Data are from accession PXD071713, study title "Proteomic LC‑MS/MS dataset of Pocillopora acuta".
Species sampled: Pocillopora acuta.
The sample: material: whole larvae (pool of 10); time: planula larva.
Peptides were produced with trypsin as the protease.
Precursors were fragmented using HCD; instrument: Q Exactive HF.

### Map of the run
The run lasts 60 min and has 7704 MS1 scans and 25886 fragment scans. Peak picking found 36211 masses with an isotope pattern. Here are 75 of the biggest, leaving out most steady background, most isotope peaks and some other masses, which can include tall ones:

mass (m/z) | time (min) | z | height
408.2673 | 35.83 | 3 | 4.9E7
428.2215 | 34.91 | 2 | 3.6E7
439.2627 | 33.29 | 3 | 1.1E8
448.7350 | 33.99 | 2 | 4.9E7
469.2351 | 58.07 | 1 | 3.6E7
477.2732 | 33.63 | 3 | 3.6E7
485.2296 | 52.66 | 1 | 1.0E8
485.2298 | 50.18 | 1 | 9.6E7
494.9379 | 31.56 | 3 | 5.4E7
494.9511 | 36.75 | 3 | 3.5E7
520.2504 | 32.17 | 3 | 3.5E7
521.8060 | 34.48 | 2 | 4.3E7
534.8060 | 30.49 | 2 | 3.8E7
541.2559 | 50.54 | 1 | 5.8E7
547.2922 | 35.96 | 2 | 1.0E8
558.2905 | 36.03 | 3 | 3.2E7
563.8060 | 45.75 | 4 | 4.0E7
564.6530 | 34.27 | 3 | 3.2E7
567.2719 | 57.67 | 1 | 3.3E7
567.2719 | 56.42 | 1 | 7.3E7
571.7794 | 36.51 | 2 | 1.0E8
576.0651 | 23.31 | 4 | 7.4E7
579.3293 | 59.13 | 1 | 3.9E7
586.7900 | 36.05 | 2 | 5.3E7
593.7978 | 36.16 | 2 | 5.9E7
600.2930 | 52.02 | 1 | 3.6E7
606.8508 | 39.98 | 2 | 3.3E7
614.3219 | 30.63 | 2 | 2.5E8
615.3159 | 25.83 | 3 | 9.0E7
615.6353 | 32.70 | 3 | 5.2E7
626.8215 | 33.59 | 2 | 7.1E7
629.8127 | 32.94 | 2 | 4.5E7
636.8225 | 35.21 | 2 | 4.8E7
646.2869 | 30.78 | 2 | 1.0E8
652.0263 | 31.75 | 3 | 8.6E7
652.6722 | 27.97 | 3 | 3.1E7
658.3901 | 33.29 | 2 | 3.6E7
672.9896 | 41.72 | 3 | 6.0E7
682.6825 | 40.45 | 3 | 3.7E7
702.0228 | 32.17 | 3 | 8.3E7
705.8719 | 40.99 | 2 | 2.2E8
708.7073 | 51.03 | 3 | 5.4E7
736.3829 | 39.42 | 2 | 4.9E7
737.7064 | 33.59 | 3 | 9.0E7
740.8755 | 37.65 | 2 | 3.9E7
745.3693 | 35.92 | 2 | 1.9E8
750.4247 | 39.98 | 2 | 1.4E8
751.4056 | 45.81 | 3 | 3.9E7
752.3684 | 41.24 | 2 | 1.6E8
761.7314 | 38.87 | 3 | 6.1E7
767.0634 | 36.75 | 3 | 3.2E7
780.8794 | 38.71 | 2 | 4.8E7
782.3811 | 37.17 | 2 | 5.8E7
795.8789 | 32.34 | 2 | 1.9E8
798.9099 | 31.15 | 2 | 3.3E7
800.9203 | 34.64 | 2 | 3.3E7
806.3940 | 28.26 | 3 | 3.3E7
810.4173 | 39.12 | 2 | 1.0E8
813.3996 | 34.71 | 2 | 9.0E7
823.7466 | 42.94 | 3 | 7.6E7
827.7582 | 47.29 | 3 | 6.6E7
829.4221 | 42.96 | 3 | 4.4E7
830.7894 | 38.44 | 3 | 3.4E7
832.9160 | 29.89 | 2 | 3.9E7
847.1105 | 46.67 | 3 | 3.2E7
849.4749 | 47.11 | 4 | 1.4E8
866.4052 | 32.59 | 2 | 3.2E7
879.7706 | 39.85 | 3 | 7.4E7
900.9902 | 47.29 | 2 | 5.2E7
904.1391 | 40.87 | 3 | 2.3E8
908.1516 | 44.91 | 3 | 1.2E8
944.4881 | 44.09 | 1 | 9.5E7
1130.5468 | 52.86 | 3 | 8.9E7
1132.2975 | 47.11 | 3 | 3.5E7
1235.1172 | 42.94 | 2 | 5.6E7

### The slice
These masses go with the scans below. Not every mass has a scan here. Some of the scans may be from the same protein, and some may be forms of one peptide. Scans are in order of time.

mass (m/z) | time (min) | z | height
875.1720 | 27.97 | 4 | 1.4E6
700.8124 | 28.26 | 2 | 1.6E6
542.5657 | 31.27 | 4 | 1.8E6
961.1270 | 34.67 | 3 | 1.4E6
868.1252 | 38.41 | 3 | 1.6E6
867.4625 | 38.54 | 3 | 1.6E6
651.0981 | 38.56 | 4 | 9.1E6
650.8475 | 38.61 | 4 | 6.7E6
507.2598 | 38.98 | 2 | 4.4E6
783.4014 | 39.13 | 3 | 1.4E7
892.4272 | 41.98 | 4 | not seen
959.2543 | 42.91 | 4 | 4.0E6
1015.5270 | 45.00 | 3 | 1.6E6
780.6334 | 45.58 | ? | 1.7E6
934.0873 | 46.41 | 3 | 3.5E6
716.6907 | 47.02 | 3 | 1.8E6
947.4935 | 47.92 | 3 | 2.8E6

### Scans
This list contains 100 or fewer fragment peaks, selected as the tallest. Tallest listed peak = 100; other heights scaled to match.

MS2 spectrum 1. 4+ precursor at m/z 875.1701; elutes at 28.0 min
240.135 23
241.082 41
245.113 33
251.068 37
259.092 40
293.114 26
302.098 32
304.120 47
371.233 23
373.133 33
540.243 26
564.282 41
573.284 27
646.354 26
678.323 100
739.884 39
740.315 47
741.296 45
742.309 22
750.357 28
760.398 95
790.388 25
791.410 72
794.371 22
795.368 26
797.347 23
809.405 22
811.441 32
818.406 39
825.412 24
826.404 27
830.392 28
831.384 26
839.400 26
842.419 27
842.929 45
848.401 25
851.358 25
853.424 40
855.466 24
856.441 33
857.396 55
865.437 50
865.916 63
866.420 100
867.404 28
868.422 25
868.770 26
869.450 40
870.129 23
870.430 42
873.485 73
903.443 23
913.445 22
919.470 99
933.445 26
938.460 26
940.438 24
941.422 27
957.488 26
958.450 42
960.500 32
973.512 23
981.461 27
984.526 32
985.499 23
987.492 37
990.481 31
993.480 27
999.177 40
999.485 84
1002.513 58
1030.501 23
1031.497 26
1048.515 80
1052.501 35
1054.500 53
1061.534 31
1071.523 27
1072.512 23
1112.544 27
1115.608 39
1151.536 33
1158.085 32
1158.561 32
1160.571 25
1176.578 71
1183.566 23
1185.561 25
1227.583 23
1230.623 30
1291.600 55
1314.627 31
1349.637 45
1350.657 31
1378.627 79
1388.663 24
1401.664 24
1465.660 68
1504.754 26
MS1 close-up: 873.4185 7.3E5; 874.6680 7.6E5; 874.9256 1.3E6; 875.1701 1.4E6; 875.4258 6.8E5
Peak identities: {"y8": 760.40, "y29^3": 999.49, "y9": 873.49, "y10": 1002.51, "prec-18^4": 870.43, "y11": 1115.61, "y19^2": 987.49, "y20-17^2": 1052.50, "y9-17": 856.44, "b4": 373.13, "y22^2": 1158.09, "y10-18": 984.53, "b3": 302.10, "y12": 1230.62, "b17-17^2": 867.40, "y7": 646.35, "y24^3": 848.40, "y9-18": 855.47, "y10-17": 985.50}
Proposed peptide: DGEAKPSN(deam)GPEVGHFQVDDKSADLEINANSAGVK at M+1 (45%); else DGEAKPSNGPEVGHFQVDDKSADLEINANSAGVK at M+2 (35%); else DGEAKPSNGPEVGHFQ(deam)VDDKSADLEINANSAGVK at M+1 (10%)
The extra dalton could be deamidation or an isotope peak.
Source protein: Uncharacterized protein (pdam_00011478, A0A3M6TUQ3, Pocillopora damicornis)

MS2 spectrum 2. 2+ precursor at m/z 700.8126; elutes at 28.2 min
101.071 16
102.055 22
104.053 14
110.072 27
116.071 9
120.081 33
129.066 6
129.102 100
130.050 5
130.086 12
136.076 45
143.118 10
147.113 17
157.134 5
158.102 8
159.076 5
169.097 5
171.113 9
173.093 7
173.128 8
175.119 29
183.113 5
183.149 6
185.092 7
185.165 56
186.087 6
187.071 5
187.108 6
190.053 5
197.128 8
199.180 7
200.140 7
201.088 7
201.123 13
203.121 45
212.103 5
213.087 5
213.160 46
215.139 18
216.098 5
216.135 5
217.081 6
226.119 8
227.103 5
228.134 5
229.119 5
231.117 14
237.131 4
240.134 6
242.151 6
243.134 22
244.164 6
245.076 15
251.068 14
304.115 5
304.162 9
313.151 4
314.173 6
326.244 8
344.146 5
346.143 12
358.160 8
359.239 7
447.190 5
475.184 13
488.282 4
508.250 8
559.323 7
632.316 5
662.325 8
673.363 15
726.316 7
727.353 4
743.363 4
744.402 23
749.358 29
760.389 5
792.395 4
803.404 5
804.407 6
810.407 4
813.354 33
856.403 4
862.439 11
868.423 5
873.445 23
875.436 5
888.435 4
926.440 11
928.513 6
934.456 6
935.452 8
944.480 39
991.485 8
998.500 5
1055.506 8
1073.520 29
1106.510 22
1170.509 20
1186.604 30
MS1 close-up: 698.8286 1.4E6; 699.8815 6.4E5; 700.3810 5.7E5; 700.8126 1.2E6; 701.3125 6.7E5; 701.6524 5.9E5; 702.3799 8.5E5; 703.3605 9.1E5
Peak identities: {"a2": 203.12, "Imm-F": 120.08, "y7": 813.35, "y1": 175.12, "y7-64": 749.36, "y10-64": 1106.51, "Imm-E": 102.06, "y10": 1170.51, "b2": 231.12, "Imm-M": 104.05, "b4": 475.18, "b3": 346.14, "y8-64": 862.44, "y8": 926.44, "y2": 304.16, "y6-64": 662.33, "y9-64": 991.49, "y4": 508.25, "y6": 726.32, "a4": 447.19}
Proposed peptide: MVDEISAM(ox)GFER (99%)
Source protein: UV excision repair protein RAD23 (pdam_00005915, A0A3M6TBG0, Pocillopora damicornis)

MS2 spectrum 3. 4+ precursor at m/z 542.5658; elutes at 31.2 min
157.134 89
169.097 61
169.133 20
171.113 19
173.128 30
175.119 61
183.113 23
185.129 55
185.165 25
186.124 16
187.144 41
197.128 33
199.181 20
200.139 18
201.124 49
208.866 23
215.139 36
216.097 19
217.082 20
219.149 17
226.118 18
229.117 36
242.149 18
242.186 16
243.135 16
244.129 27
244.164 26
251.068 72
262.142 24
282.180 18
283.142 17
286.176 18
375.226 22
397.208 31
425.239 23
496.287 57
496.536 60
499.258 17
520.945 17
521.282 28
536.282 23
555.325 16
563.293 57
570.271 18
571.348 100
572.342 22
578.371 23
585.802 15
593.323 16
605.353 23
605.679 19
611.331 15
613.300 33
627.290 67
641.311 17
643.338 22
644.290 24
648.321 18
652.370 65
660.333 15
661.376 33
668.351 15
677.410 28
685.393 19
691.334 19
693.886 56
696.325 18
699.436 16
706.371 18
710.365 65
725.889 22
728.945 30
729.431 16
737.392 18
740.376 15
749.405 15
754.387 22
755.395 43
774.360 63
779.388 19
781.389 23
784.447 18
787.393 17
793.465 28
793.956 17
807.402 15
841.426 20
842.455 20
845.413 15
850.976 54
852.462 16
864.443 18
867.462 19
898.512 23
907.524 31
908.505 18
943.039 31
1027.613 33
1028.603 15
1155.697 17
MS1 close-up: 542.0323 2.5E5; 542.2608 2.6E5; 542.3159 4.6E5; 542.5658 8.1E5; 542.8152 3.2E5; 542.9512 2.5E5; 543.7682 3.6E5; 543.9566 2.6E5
Peak identities: {"y5": 571.35, "a2": 157.13, "b7": 710.37, "y18^4 isotope": 496.54, "y18^4": 496.29, "b2": 185.13, "y15^2": 850.98, "y9": 1027.61, "y18^3": 661.38, "internal PALD": 397.21, "y16^2": 907.52, "y17^2": 943.04, "y13^2": 728.95, "y14^2": 793.47, "y2-18": 244.13, "y2": 262.14, "y16^3": 605.35, "y16-18^2": 898.51, "internal PVLD": 425.24, "y3": 375.23, "b14-17^2": 725.89, "y15-17^2": 842.46, "b8-18": 779.39, "y14-18^2": 784.45, "b3": 282.18, "y5^2": 286.18, "y10": 1155.70, "y6": 699.44}
Proposed peptide: IAPALDESTIKSQIKPVLDK at M+1 (99%)
Source protein: Phosphatase PP2A regulatory subunit A/Splicing factor 3B subunit 1-like HEAT repeat domain-containing protein (pdam_00017955, A0A3M6UAQ4, Pocillopora damicornis)

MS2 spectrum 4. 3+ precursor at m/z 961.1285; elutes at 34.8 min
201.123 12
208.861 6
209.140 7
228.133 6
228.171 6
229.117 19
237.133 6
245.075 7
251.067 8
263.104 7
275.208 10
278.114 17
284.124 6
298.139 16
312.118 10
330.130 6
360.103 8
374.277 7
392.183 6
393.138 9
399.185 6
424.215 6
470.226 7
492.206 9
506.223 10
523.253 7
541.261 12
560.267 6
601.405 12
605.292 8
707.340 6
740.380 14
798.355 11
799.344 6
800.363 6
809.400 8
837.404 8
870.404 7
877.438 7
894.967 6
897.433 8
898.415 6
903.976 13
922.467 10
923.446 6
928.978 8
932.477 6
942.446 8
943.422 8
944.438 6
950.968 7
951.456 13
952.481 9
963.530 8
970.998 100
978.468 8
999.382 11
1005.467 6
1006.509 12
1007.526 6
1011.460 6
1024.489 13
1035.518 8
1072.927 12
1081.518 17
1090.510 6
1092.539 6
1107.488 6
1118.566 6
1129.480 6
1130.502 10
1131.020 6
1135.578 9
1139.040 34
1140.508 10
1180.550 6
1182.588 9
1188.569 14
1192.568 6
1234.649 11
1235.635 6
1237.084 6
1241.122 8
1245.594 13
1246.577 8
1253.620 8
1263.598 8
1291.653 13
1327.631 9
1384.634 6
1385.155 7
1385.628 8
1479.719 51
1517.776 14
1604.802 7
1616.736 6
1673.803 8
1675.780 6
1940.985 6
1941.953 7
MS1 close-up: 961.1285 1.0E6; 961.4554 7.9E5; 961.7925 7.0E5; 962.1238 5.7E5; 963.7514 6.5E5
Peak identities: {"y14": 1479.72, "y21^2": 1139.04, "b2": 229.12, "y20^2": 1081.52, "internal PEA": 298.14, "y22^2": 1188.57, "y23^2": 1245.59, "y19^2": 1024.49, "a2": 201.12, "y6": 601.41, "y2": 275.21, "b4": 506.22, "internal DYNV": 492.21, "y11": 1182.59, "y16^2": 837.40, "b5": 605.29, "y18-17^2": 942.45, "y10": 1035.52, "b12-17": 1385.63, "y16": 1673.80, "y12": 1253.62, "y18^2": 950.97, "y3": 374.28, "b3": 392.18, "y23-17^2": 1237.08, "internal GAV": 228.13, "y25^2": 1384.63}
Proposed peptide: IDYNVDNFNLGHPEAFCSEDGAVVKK (90%)
Source protein: Sushi, von Willebrand factor type A, EGF and pentraxin domain-containing protein 1-like (PMEA_00032933, A0AAU9W4M3, Pocillopora meandrina)

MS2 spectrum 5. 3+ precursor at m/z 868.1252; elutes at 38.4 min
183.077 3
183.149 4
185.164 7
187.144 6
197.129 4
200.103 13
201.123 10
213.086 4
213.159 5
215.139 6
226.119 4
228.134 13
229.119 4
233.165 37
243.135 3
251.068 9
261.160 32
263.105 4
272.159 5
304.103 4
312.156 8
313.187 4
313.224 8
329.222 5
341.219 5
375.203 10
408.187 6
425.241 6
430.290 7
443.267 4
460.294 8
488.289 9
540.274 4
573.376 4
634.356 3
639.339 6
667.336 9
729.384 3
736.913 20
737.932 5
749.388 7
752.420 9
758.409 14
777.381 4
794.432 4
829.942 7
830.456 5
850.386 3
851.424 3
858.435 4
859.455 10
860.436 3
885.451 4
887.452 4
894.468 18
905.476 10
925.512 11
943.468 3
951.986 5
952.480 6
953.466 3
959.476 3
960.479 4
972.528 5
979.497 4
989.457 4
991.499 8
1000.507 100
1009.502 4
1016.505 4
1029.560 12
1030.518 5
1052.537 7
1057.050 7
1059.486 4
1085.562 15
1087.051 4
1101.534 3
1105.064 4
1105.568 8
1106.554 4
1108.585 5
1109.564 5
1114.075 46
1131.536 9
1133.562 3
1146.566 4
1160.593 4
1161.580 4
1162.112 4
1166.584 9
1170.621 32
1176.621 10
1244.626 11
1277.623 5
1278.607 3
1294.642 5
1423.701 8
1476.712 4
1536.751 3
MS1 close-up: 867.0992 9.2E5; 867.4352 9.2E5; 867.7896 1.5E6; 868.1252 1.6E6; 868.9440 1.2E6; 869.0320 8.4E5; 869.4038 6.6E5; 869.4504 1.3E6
Peak identities: {"y18^2": 1000.51, "y21^2": 1114.08, "a2": 233.17, "y22^2": 1170.62, "b2": 261.16, "y13^2": 736.91, "y16^2": 894.47, "y20^2": 1085.56, "internal IGG": 228.13, "internal FIGG": 375.20, "internal SI": 201.12, "b5": 488.29, "a5": 460.29, "y18-18^2": 991.50, "y21-17^2": 1105.57, "y19^2": 1057.05, "y3": 430.29, "y15^2": 829.94, "y17^2 isotope": 952.48, "internal SLA": 272.16, "internal IGGL": 341.22, "y17^2": 951.99, "y14^2": 794.43, "internal PD": 213.09, "y21-18^2": 1105.06, "y22-17^2": 1162.11, "y16-18^2": 885.45, "y17-17^2": 943.47}
Proposed peptide: IFIGGLPDEADAESIKQSLADRVR at M+2 (90%)
Source protein: RRM domain-containing protein (PMEA_00010281, A0AAU9VM22, Pocillopora meandrina)

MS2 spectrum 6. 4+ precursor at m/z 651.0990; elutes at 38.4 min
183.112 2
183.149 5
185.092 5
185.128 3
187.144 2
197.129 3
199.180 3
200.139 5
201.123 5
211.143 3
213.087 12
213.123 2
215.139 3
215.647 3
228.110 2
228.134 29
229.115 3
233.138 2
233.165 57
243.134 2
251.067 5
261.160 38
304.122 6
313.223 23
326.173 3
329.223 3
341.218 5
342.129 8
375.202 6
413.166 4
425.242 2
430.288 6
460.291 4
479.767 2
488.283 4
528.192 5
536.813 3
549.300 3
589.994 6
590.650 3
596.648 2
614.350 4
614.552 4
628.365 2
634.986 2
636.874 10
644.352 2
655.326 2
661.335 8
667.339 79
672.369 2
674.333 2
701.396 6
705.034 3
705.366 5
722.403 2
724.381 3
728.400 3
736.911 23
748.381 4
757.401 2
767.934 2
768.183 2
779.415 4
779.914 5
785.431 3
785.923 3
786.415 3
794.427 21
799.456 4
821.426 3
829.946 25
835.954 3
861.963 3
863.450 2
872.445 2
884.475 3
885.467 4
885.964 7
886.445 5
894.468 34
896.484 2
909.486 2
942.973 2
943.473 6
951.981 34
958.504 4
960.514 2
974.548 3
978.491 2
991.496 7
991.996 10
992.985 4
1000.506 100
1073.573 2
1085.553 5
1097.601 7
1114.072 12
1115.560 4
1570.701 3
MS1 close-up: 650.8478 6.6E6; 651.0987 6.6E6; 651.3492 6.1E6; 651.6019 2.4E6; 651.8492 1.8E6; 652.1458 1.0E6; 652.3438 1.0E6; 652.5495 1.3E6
Peak identities: {"y18^2": 1000.51, "y18^3": 667.34, "a2": 233.17, "b2": 261.16, "y17^2": 951.98, "y16^2": 894.47, "internal IGG": 228.13, "y15^2": 829.95, "y13^2": 736.91, "y14^2": 794.43, "y21^2": 1114.07, "internal PD": 213.09, "y18-17^2": 992.00, "y11^2": 636.87, "internal PDE": 342.13, "y18-18^2": 991.50, "y16-17^2": 885.96, "y12^2": 701.40, "y3": 430.29, "internal FIGG": 375.20, "y17-17^2": 943.47, "internal PD-28": 185.09, "internal LP-28": 183.15, "internal PDEAD": 528.19, "internal IGGL": 341.22, "internal SI": 201.12, "y20^2": 1085.55, "y19^3 isotope": 705.37, "b5": 488.28, "y16-18^2": 885.47, "a5": 460.29, "internal PDEA": 413.17, "y9^2": 536.81, "y14-17^2": 785.92, "y13-17^2": 728.40, "internal LP": 211.14, "y15-17^2": 821.43, "y19^3": 705.03, "y3^2": 215.65, "internal LPD": 326.17, "internal LA": 185.13, "y14-18^2": 785.43, "y17-18^2": 942.97, "y16^3": 596.65, "y11-17^2": 628.37, "y17^3": 634.99, "internal SI-18": 183.11}
Proposed peptide: IFIGGLPDEADAESIKQSLADRVR at M+1 (99%)
Source protein: RRM domain-containing protein (PMEA_00010281, A0AAU9VM22, Pocillopora meandrina)

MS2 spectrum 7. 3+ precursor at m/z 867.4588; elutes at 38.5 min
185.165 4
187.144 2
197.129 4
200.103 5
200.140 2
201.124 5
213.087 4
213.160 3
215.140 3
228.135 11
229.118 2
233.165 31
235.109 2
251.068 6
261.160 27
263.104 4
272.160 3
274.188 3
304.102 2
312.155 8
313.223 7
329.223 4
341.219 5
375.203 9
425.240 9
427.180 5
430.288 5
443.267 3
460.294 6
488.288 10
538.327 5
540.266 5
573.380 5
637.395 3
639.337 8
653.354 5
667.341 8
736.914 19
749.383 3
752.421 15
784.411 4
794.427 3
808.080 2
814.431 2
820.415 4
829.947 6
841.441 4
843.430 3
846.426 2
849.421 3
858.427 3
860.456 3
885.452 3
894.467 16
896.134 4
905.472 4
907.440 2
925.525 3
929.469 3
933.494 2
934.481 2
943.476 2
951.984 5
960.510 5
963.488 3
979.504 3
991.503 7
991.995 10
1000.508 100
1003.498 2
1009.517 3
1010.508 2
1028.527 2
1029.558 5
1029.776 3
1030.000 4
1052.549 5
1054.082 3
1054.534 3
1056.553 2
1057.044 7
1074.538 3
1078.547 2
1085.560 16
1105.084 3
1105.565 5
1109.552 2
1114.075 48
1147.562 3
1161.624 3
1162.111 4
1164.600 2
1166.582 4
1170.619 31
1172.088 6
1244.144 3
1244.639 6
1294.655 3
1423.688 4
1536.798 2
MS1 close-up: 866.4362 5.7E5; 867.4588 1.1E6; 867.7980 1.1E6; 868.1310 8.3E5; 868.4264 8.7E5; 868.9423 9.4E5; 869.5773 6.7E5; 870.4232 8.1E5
Peak identities: {"y18^2": 1000.51, "y21^2": 1114.08, "a2": 233.17, "y22^2": 1170.62, "b2": 261.16, "y13^2": 736.91, "y16^2": 894.47, "y20^2": 1085.56, "internal IGG": 228.14, "y18-17^2": 992.00, "b5": 488.29, "internal FIGG": 375.20, "y19^2": 1057.04, "y18-18^2": 991.50, "y23^2 isotope": 1244.64, "a5": 460.29, "y15^2": 829.95, "y21-17^2": 1105.57, "internal SI": 201.12, "internal IGGL": 341.22, "y3": 430.29, "y17^2": 951.98, "b16-17^2": 820.42, "y22-17^2": 1162.11, "internal PD": 213.09, "y2": 274.19, "y14^2": 794.43, "y16-18^2": 885.45, "y23^2": 1244.14, "internal SLA": 272.16, "b20^2": 1028.53, "y17-17^2": 943.48}
Proposed peptide: IFIGGLPDEADAESIKQSLADRVR (99%)
Source protein: RRM domain-containing protein (PMEA_00010281, A0AAU9VM22, Pocillopora meandrina)

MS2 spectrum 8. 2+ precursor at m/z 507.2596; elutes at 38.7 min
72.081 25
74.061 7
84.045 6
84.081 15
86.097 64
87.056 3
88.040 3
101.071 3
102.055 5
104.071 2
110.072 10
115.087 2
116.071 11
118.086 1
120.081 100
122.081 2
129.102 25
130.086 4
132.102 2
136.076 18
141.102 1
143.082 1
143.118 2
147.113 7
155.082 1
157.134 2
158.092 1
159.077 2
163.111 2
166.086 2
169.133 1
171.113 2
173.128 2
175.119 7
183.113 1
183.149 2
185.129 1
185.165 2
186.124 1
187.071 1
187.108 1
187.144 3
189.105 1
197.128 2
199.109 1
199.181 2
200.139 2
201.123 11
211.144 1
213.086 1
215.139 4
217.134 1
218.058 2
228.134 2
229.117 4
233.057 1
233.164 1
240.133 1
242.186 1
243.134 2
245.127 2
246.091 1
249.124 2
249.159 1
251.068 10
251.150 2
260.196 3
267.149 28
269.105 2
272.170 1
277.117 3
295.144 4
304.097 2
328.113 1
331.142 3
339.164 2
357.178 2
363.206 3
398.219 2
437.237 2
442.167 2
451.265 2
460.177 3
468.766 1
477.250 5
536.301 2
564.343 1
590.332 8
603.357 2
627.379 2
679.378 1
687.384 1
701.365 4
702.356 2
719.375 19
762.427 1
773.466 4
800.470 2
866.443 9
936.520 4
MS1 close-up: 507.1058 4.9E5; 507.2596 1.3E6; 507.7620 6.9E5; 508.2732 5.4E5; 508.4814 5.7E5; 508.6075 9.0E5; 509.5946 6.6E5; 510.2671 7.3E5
Peak identities: {"Imm-F": 120.08, "Imm-L/I": 86.10, "a2": 267.15, "y1-18": 129.10, "y6": 719.38, "Imm-K-17": 84.08, "y7": 866.44, "y5": 590.33, "y1": 147.11, "Imm-E-18": 84.05, "Imm-E": 102.06, "y4": 477.25, "y6-18": 701.37, "b2": 295.14, "y1-17": 130.09, "internal EL-28": 215.14, "y3": 363.21, "internal LNC": 331.14, "y2": 260.20, "internal FE": 277.12, "Imm-N": 87.06, "internal EL": 243.13, "internal ELN-18": 339.16, "internal LN": 228.13, "internal FE-28": 249.12, "internal NC": 218.06, "internal ELN": 357.18, "internal LN-28": 200.14, "y2-18": 242.19}
Proposed peptide: FFELNCLK (90%)
Source protein: Sushi, von Willebrand factor type A, EGF and pentraxin domain-containing protein 1-like (PMEA_00032933, A0AAU9W4M3, Pocillopora meandrina)

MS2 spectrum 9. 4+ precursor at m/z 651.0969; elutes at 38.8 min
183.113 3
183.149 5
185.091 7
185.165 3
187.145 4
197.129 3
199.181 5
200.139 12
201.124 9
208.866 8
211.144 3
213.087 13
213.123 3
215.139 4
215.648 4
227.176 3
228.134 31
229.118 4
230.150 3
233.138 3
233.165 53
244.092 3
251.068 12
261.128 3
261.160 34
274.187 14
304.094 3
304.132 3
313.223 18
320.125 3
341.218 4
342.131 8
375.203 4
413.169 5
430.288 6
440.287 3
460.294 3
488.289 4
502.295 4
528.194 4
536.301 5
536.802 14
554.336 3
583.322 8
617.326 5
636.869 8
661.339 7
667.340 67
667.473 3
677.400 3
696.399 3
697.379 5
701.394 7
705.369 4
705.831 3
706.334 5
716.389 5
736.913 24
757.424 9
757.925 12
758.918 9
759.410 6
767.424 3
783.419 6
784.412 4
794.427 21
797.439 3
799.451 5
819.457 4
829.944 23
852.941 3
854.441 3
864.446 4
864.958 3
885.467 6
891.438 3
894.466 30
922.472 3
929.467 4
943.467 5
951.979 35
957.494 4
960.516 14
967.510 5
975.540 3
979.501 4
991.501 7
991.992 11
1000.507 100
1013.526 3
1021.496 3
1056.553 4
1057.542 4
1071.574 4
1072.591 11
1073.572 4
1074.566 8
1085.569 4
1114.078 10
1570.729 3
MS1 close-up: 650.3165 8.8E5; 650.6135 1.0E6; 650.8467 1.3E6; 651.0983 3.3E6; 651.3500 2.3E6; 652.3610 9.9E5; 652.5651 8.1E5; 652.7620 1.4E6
Peak identities: {"y18^2": 1000.51, "y18^3": 667.34, "a2": 233.17, "y17^2": 951.98, "b2": 261.16, "internal IGG": 228.13, "y16^2": 894.47, "y13^2": 736.91, "y15^2": 829.94, "y14^2": 794.43, "y2": 274.19, "internal PD": 213.09, "y18-17^2": 991.99, "y21^2": 1114.08, "internal SI": 201.12, "y11^2": 636.87, "internal PDE": 342.13, "y18-18^2": 991.50, "y12^2": 701.39, "internal PD-28": 185.09, "y16-18^2": 885.47, "y3": 430.29, "internal LP-28": 183.15, "y17-17^2": 943.47, "internal PDEA": 413.17, "b5": 488.29, "internal PDEAD": 528.19, "y20^2": 1085.57, "internal FIGG": 375.20, "internal IGGL": 341.22, "y3^2": 215.65, "internal LP": 211.14, "internal SI-18": 183.11, "b10": 1013.53, "a5": 460.29}
Proposed peptide: IFIGGLPDEADAESIKQSLADRVR at M+1 (99%)
Source protein: RRM domain-containing protein (PMEA_00010281, A0AAU9VM22, Pocillopora meandrina)

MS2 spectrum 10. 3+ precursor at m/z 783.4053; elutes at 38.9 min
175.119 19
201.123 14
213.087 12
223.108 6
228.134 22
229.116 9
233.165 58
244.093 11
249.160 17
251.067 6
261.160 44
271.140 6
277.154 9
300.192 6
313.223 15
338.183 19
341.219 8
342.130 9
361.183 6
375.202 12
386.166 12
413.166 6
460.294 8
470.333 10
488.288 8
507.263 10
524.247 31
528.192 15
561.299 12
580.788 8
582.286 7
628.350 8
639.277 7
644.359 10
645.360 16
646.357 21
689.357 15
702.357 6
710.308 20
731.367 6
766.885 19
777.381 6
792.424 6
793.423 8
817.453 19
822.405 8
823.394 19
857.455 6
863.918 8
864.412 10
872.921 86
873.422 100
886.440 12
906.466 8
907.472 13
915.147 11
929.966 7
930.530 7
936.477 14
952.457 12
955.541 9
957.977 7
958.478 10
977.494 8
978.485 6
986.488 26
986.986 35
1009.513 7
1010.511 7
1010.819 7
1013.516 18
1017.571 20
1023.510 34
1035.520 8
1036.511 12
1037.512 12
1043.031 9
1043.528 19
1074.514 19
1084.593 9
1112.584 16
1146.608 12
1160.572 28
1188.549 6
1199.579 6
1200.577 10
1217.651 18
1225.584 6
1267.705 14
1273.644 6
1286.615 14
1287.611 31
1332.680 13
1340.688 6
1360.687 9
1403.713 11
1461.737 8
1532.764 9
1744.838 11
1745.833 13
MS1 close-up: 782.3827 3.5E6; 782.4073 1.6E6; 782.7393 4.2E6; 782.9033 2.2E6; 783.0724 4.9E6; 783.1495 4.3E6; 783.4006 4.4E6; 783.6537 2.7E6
Peak identities: {"y16^2 isotope": 873.42, "y16^2": 872.92, "a2": 233.17, "b2": 261.16, "y19^2 isotope": 986.99, "y19^2": 986.49, "internal IGG": 228.13, "y9": 1017.57, "y1": 175.12, "y7": 817.45, "y20^2 isotope": 1043.53, "y14^2": 766.89, "b10": 1013.52, "y11": 1217.65, "internal PDEAD": 528.19, "y6": 689.36, "b18^2": 936.48, "y12": 1332.68, "y16 isotope": 1745.83, "internal FIGG": 375.20, "y10": 1146.61, "y5": 561.30, "y13": 1403.71, "y16": 1744.84, "b12 isotope": 1200.58, "y18^2 isotope": 958.48, "y16-17^2": 864.41, "y14": 1532.76, "internal PDE": 342.13, "y20^2": 1043.03, "b5": 488.29, "y19-18^2": 977.49, "internal IGGL": 341.22, "a5": 460.29, "y16-18^2": 863.92, "y8": 930.53, "y18^2": 957.98, "internal PDEA": 413.17, "y3": 361.18, "b12": 1199.58, "y13^2": 702.36}
Proposed peptide: IFIGGLPDEADAESIKQSLADR at M+3 (99%)
Source protein: RRM domain-containing protein (PMEA_00010281, A0AAU9VM22, Pocillopora meandrina)

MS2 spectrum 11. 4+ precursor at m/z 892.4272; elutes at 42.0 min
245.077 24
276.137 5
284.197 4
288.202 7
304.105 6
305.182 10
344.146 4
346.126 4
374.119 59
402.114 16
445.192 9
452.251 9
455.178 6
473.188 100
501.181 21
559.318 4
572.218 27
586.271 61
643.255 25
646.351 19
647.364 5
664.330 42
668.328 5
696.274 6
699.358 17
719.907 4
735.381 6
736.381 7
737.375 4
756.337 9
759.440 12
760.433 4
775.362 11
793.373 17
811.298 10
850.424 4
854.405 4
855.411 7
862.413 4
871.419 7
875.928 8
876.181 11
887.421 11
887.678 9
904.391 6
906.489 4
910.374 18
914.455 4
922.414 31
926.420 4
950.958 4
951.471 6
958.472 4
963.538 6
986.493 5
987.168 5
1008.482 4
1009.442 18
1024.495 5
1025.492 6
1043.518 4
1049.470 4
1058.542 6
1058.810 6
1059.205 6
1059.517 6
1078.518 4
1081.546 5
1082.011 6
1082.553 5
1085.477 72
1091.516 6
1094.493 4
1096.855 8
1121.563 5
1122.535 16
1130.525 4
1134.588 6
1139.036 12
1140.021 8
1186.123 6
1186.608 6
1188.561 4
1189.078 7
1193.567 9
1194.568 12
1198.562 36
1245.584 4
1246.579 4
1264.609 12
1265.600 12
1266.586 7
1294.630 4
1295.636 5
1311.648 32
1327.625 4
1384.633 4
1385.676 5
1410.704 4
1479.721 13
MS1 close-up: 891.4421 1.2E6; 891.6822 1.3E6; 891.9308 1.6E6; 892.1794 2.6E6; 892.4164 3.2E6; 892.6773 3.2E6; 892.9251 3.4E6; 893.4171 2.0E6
Peak identities: {"y14": 1479.72, "y21^2": 1139.04, "b23^2": 1266.59, "b10-18": 1059.52, "b7-18": 668.33, "y19^2": 1024.50, "y25^2": 1384.63, "y21-17^2": 1130.53, "y22^2": 1188.56, "b9": 914.46, "y23^2": 1245.58, "y18^2": 950.96}
Proposed peptide: AN[+0.9840]SGLELIDYNVDNFNLGHPEAFCSEDGAVVKK (35%); else ANSGLELIDYNVDNFNLGHPEAFCSEDGAVVKK at M+1 (20%)
The extra dalton could be deamidation or an isotope peak.
Source protein: a variant or close relative of Sushi, von Willebrand factor type A, EGF and pentraxin domain-containing protein 1-like (PMEA_00032933, A0AAU9W4M3, Pocillopora meandrina), if the peptide is right

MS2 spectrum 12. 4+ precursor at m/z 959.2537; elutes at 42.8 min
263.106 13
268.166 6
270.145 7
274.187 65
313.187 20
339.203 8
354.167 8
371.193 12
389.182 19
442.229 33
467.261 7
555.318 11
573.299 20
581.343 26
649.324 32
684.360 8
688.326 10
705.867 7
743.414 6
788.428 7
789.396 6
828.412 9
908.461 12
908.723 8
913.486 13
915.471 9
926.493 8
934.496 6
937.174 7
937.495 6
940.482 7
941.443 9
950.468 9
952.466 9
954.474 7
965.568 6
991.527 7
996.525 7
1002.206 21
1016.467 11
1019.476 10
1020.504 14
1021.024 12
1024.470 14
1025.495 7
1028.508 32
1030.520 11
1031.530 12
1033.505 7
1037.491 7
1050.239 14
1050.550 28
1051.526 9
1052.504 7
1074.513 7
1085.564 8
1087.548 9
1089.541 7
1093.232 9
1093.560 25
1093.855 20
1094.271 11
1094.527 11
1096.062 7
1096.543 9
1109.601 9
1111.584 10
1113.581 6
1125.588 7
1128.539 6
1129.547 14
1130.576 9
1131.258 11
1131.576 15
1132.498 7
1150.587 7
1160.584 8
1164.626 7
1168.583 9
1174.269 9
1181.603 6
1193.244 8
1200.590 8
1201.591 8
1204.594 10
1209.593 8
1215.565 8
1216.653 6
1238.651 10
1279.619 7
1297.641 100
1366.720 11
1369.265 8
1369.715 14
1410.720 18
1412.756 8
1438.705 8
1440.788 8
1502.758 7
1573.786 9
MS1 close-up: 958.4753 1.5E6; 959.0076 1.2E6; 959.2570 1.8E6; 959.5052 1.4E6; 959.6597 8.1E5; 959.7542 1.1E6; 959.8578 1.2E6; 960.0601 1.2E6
Peak identities: {"y12": 1297.64, "y2": 274.19, "b4": 442.23, "y12^2": 649.32, "y9": 1028.51, "y30^3 isotope": 1093.56, "y27^3": 1002.21, "y5": 573.30, "b3": 313.19, "y13": 1410.72, "y10": 1129.55, "internal IQE": 371.19, "b5": 555.32, "y6": 688.33, "y14": 1573.79, "y30^3": 1093.23, "b8": 828.41, "b6": 684.36, "y11 isotope": 1201.59, "y11": 1200.59, "internal PLQ": 339.20, "y12-18": 1279.62, "y20^2": 1125.59, "y13^2": 705.87, "internal PLQQ": 467.26, "internal PAT": 270.15, "internal PVA": 268.17, "internal PLQQYL": 743.41}
Proposed peptide: AIQELEGSPVAPSRFPLPLQQYLPATPKDDSPDVR at M+2 (50%); else AIQELEGSPVAPSRFPLPLQ(deam)QYLPATPKDDSPDVR at M+1 (25%); else AIQELEGSPVAPSRFPLPLQQ(deam)YLPATPKDDSPDVR at M+1 (20%)
The extra dalton could be deamidation or an isotope peak.
Source protein: Uncharacterized protein (pdam_00011478, A0A3M6TUQ3, Pocillopora damicornis)

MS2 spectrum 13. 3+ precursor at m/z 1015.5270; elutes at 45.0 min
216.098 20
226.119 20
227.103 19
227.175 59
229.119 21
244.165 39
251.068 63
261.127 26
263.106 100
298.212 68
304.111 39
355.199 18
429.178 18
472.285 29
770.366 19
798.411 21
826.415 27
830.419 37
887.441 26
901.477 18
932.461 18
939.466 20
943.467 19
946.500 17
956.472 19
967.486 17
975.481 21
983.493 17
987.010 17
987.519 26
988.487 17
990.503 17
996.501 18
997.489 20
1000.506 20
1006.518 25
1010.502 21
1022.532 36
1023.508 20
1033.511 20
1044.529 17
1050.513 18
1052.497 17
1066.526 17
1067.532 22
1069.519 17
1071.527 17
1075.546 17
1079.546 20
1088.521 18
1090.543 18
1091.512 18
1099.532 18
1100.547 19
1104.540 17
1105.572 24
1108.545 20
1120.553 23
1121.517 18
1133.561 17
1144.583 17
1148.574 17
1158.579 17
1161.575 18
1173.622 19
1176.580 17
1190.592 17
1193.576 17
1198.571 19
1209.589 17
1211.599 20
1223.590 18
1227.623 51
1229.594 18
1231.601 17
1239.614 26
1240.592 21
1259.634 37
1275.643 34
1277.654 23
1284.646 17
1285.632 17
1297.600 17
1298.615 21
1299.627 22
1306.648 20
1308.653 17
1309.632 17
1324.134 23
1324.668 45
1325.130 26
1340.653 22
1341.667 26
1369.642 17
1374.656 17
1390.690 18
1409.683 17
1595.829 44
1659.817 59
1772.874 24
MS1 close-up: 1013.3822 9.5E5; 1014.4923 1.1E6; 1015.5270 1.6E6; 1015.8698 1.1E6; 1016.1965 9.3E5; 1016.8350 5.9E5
Peak identities: {"b3": 298.21, "b2": 227.18, "y14": 1659.82, "y23-64^2": 1227.62, "y14-64": 1595.83, "y14^2": 830.42, "y23^2": 1259.63, "y18^2": 1022.53, "y4": 472.29, "y17^2 isotope": 987.52, "b9": 887.44, "b24-18^2": 1277.65, "y24^2": 1324.13, "y14-64^2": 798.41, "b10": 1000.51, "b21-17^2": 1091.51, "b10-17": 983.49, "b12": 1158.58, "y17^2": 987.01}
Proposed peptide: LLAVEGCSNIASILPDEDKETLLM[+15.9949]PTVR at M+1 (85%)
Source protein: Phosphatase PP2A regulatory subunit A/Splicing factor 3B subunit 1-like HEAT repeat domain-containing protein (pdam_00017955, A0A3M6UAQ4, Pocillopora damicornis)

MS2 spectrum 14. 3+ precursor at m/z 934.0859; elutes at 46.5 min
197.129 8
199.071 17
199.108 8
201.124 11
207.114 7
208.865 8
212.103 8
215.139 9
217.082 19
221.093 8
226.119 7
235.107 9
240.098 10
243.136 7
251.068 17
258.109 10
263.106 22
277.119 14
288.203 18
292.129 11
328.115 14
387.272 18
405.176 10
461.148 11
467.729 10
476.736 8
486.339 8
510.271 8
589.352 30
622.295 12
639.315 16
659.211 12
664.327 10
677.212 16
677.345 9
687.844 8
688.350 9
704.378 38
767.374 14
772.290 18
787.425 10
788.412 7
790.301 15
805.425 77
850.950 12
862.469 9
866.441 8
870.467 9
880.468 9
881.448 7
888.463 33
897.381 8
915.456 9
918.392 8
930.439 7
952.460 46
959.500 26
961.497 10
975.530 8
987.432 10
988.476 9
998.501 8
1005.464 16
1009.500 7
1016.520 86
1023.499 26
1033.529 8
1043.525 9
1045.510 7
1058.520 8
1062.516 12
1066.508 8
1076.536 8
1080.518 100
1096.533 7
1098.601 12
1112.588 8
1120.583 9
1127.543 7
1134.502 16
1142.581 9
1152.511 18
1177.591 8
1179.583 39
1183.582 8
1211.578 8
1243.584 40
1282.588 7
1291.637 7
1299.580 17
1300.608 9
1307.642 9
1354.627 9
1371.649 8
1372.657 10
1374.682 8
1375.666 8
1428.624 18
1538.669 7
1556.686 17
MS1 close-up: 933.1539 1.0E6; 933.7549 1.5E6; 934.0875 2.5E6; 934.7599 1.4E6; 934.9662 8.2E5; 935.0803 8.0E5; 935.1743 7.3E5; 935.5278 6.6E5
Peak identities: {"y10": 1080.52, "y10-64": 1016.52, "y7": 805.43, "y8": 952.46, "y11": 1243.58, "y11-64": 1179.58, "y6": 704.38, "y8-64": 888.46, "y5": 589.35, "y9-64": 959.50, "y9": 1023.50, "b2": 217.08, "b10": 1152.51, "y3": 387.27, "y2": 288.20, "b7-18": 772.29, "b12": 1428.62, "b11": 1299.58, "b13": 1556.69, "b2-18": 199.07, "y17^2": 1005.46, "b10-18": 1134.50, "b7": 790.30, "internal FE": 277.12, "b3-18": 328.12, "b6-18": 659.21, "y11^2": 622.30, "y10-18": 1062.52, "b4": 461.15, "internal QY": 292.13, "y7-18": 787.43, "internal FEQ": 405.18, "internal EQ": 258.11, "internal EQ-18": 240.10, "b9-18": 987.43, "y12 isotope": 1372.66, "y8-18^2": 467.73, "internal SF": 235.11, "internal TL": 215.14, "y12-64": 1307.64, "y12-17": 1354.63, "internal KSFF": 510.27, "y8^2": 476.74, "b8": 918.39, "y4": 486.34, "internal TL-18": 197.13, "internal YG": 221.09, "y12": 1371.65, "b13-18": 1538.67, "internal SF-28": 207.11, "y7-17": 788.41}
Proposed peptide: DTEDDTLKSFFEQYGAM[+15.9949]TDCVVIR at M+1 (90%)
Source protein: RRM domain-containing protein (PMEA_00010281, A0AAU9VM22, Pocillopora meandrina)

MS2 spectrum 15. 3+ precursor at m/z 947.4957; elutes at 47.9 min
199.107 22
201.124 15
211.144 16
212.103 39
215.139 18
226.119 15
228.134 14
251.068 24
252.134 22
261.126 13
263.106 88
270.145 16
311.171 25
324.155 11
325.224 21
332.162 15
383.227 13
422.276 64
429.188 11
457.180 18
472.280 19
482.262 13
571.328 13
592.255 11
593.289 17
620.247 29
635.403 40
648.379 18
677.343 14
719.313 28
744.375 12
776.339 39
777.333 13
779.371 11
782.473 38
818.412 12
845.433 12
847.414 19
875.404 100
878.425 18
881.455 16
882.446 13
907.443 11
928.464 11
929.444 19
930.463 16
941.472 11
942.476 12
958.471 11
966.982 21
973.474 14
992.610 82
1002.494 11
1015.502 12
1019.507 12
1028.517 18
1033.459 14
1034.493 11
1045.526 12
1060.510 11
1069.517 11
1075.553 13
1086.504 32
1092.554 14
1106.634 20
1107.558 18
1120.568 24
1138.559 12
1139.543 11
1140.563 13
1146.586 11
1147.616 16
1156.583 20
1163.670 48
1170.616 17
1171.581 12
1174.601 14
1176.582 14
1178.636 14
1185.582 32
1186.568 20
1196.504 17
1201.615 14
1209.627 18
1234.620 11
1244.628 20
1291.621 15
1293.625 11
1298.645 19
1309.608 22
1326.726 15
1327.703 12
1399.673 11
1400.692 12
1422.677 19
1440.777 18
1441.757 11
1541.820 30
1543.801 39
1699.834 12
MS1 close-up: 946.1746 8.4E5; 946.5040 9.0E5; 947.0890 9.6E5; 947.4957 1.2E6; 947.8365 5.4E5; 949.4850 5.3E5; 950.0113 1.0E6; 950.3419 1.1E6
Peak identities: {"b8": 875.40, "b2": 263.11, "b7": 776.34, "b10": 1086.50, "b11": 1185.58, "b5": 620.25, "b6": 719.31, "internal VPN": 311.17, "b12": 1298.65, "a8": 847.41, "b4": 457.18, "b22^2": 1209.63, "b11^2": 593.29, "y2-18": 211.14, "y11-17": 1147.62, "y12": 1327.70, "a4": 429.19, "prec-18^3": 941.47, "y13": 1441.76, "b13": 1399.67, "a5": 592.26}
Proposed peptide: DFGHYVGVPNVITNYGNPLFGRPPPI (90%)
Source protein: Uncharacterized protein (pdam_00011478, A0A3M6TUQ3, Pocillopora damicornis)

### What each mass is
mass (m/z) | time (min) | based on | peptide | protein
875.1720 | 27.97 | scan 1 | DGEAKPSN(deam)GPEVGHFQVDDKSADLEINANSAGVK at M+1 (uncertain) | Uncharacterized protein (A0A3M6TUQ3)
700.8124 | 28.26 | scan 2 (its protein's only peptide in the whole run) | MVDEISAM(ox)GFER | UV excision repair protein RAD23 (A0A3M6TBG0) (rests on one peptide)
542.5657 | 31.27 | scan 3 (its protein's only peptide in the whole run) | IAPALDESTIKSQIKPVLDK at M+1 | Phosphatase PP2A regulatory subunit A/Splicing factor 3B subunit 1-like HEAT repeat domain-containing protein (A0A3M6UAQ4) (rests on one peptide)
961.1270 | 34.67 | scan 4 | IDYNVDNFNLGHPEAFCSEDGAVVKK | Sushi, von Willebrand factor type A, EGF and pentraxin domain-containing protein 1-like (A0AAU9W4M3)
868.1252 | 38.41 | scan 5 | IFIGGLPDEADAESIKQSLADRVR at M+2 | RRM domain-containing protein (A0AAU9VM22)
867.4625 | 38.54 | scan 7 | IFIGGLPDEADAESIKQSLADRVR | RRM domain-containing protein (A0AAU9VM22)
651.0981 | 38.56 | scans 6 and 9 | IFIGGLPDEADAESIKQSLADRVR at M+1 | RRM domain-containing protein (A0AAU9VM22)
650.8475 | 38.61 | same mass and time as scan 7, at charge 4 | IFIGGLPDEADAESIKQSLADRVR | RRM domain-containing protein (A0AAU9VM22)
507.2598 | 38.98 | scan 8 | FFELNCLK | Sushi, von Willebrand factor type A, EGF and pentraxin domain-containing protein 1-like (A0AAU9W4M3)
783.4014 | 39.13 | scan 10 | IFIGGLPDEADAESIKQSLADR at M+3 | RRM domain-containing protein (A0AAU9VM22)
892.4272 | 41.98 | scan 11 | AN[+0.9840]SGLELIDYNVDNFNLGHPEAFCSEDGAVVKK (only a guess) | a variant or close relative of Sushi, von Willebrand factor type A, EGF and pentraxin domain-containing protein 1-like (A0AAU9W4M3), if the peptide is right
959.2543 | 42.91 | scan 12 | AIQELEGSPVAPSRFPLPLQQYLPATPKDDSPDVR at M+2 (uncertain) | Uncharacterized protein (A0A3M6TUQ3)
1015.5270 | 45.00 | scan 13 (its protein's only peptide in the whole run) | LLAVEGCSNIASILPDEDKETLLM[+15.9949]PTVR at M+1 | Phosphatase PP2A regulatory subunit A/Splicing factor 3B subunit 1-like HEAT repeat domain-containing protein (A0A3M6UAQ4) (rests on one peptide)
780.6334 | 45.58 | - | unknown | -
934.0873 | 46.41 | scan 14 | DTEDDTLKSFFEQYGAM[+15.9949]TDCVVIR at M+1 | RRM domain-containing protein (A0AAU9VM22)
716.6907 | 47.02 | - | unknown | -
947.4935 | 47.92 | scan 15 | DFGHYVGVPNVITNYGNPLFGRPPPI | Uncharacterized protein (A0A3M6TUQ3)

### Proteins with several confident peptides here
- Scans 1, 12 and 15: 3 peptides of Uncharacterized protein (pdam_00011478, A0A3M6TUQ3, Pocillopora damicornis). These scans cover residues 409-442, 1163-1188 and 4478-4512 of its 6206 residues.
- Scans 3 and 13: 2 peptides of Phosphatase PP2A regulatory subunit A/Splicing factor 3B subunit 1-like HEAT repeat domain-containing protein (pdam_00017955, A0A3M6UAQ4, Pocillopora damicornis). These scans cover residues 222-249 and 547-566 of its 586 residues.
- Scans 4 and 8: 2 peptides of Sushi, von Willebrand factor type A, EGF and pentraxin domain-containing protein 1-like (PMEA_00032933, A0AAU9W4M3, Pocillopora meandrina). These scans cover residues 942-967 and 1665-1672 of its 2648 residues. Scan 11 may belong here too.
- Scans 5, 6, 7, 9, 10 and 14: 3 peptides of RRM domain-containing protein (PMEA_00010281, A0AAU9VM22, Pocillopora meandrina). These scans cover residues 22-45 and 107-130 of its 342 residues.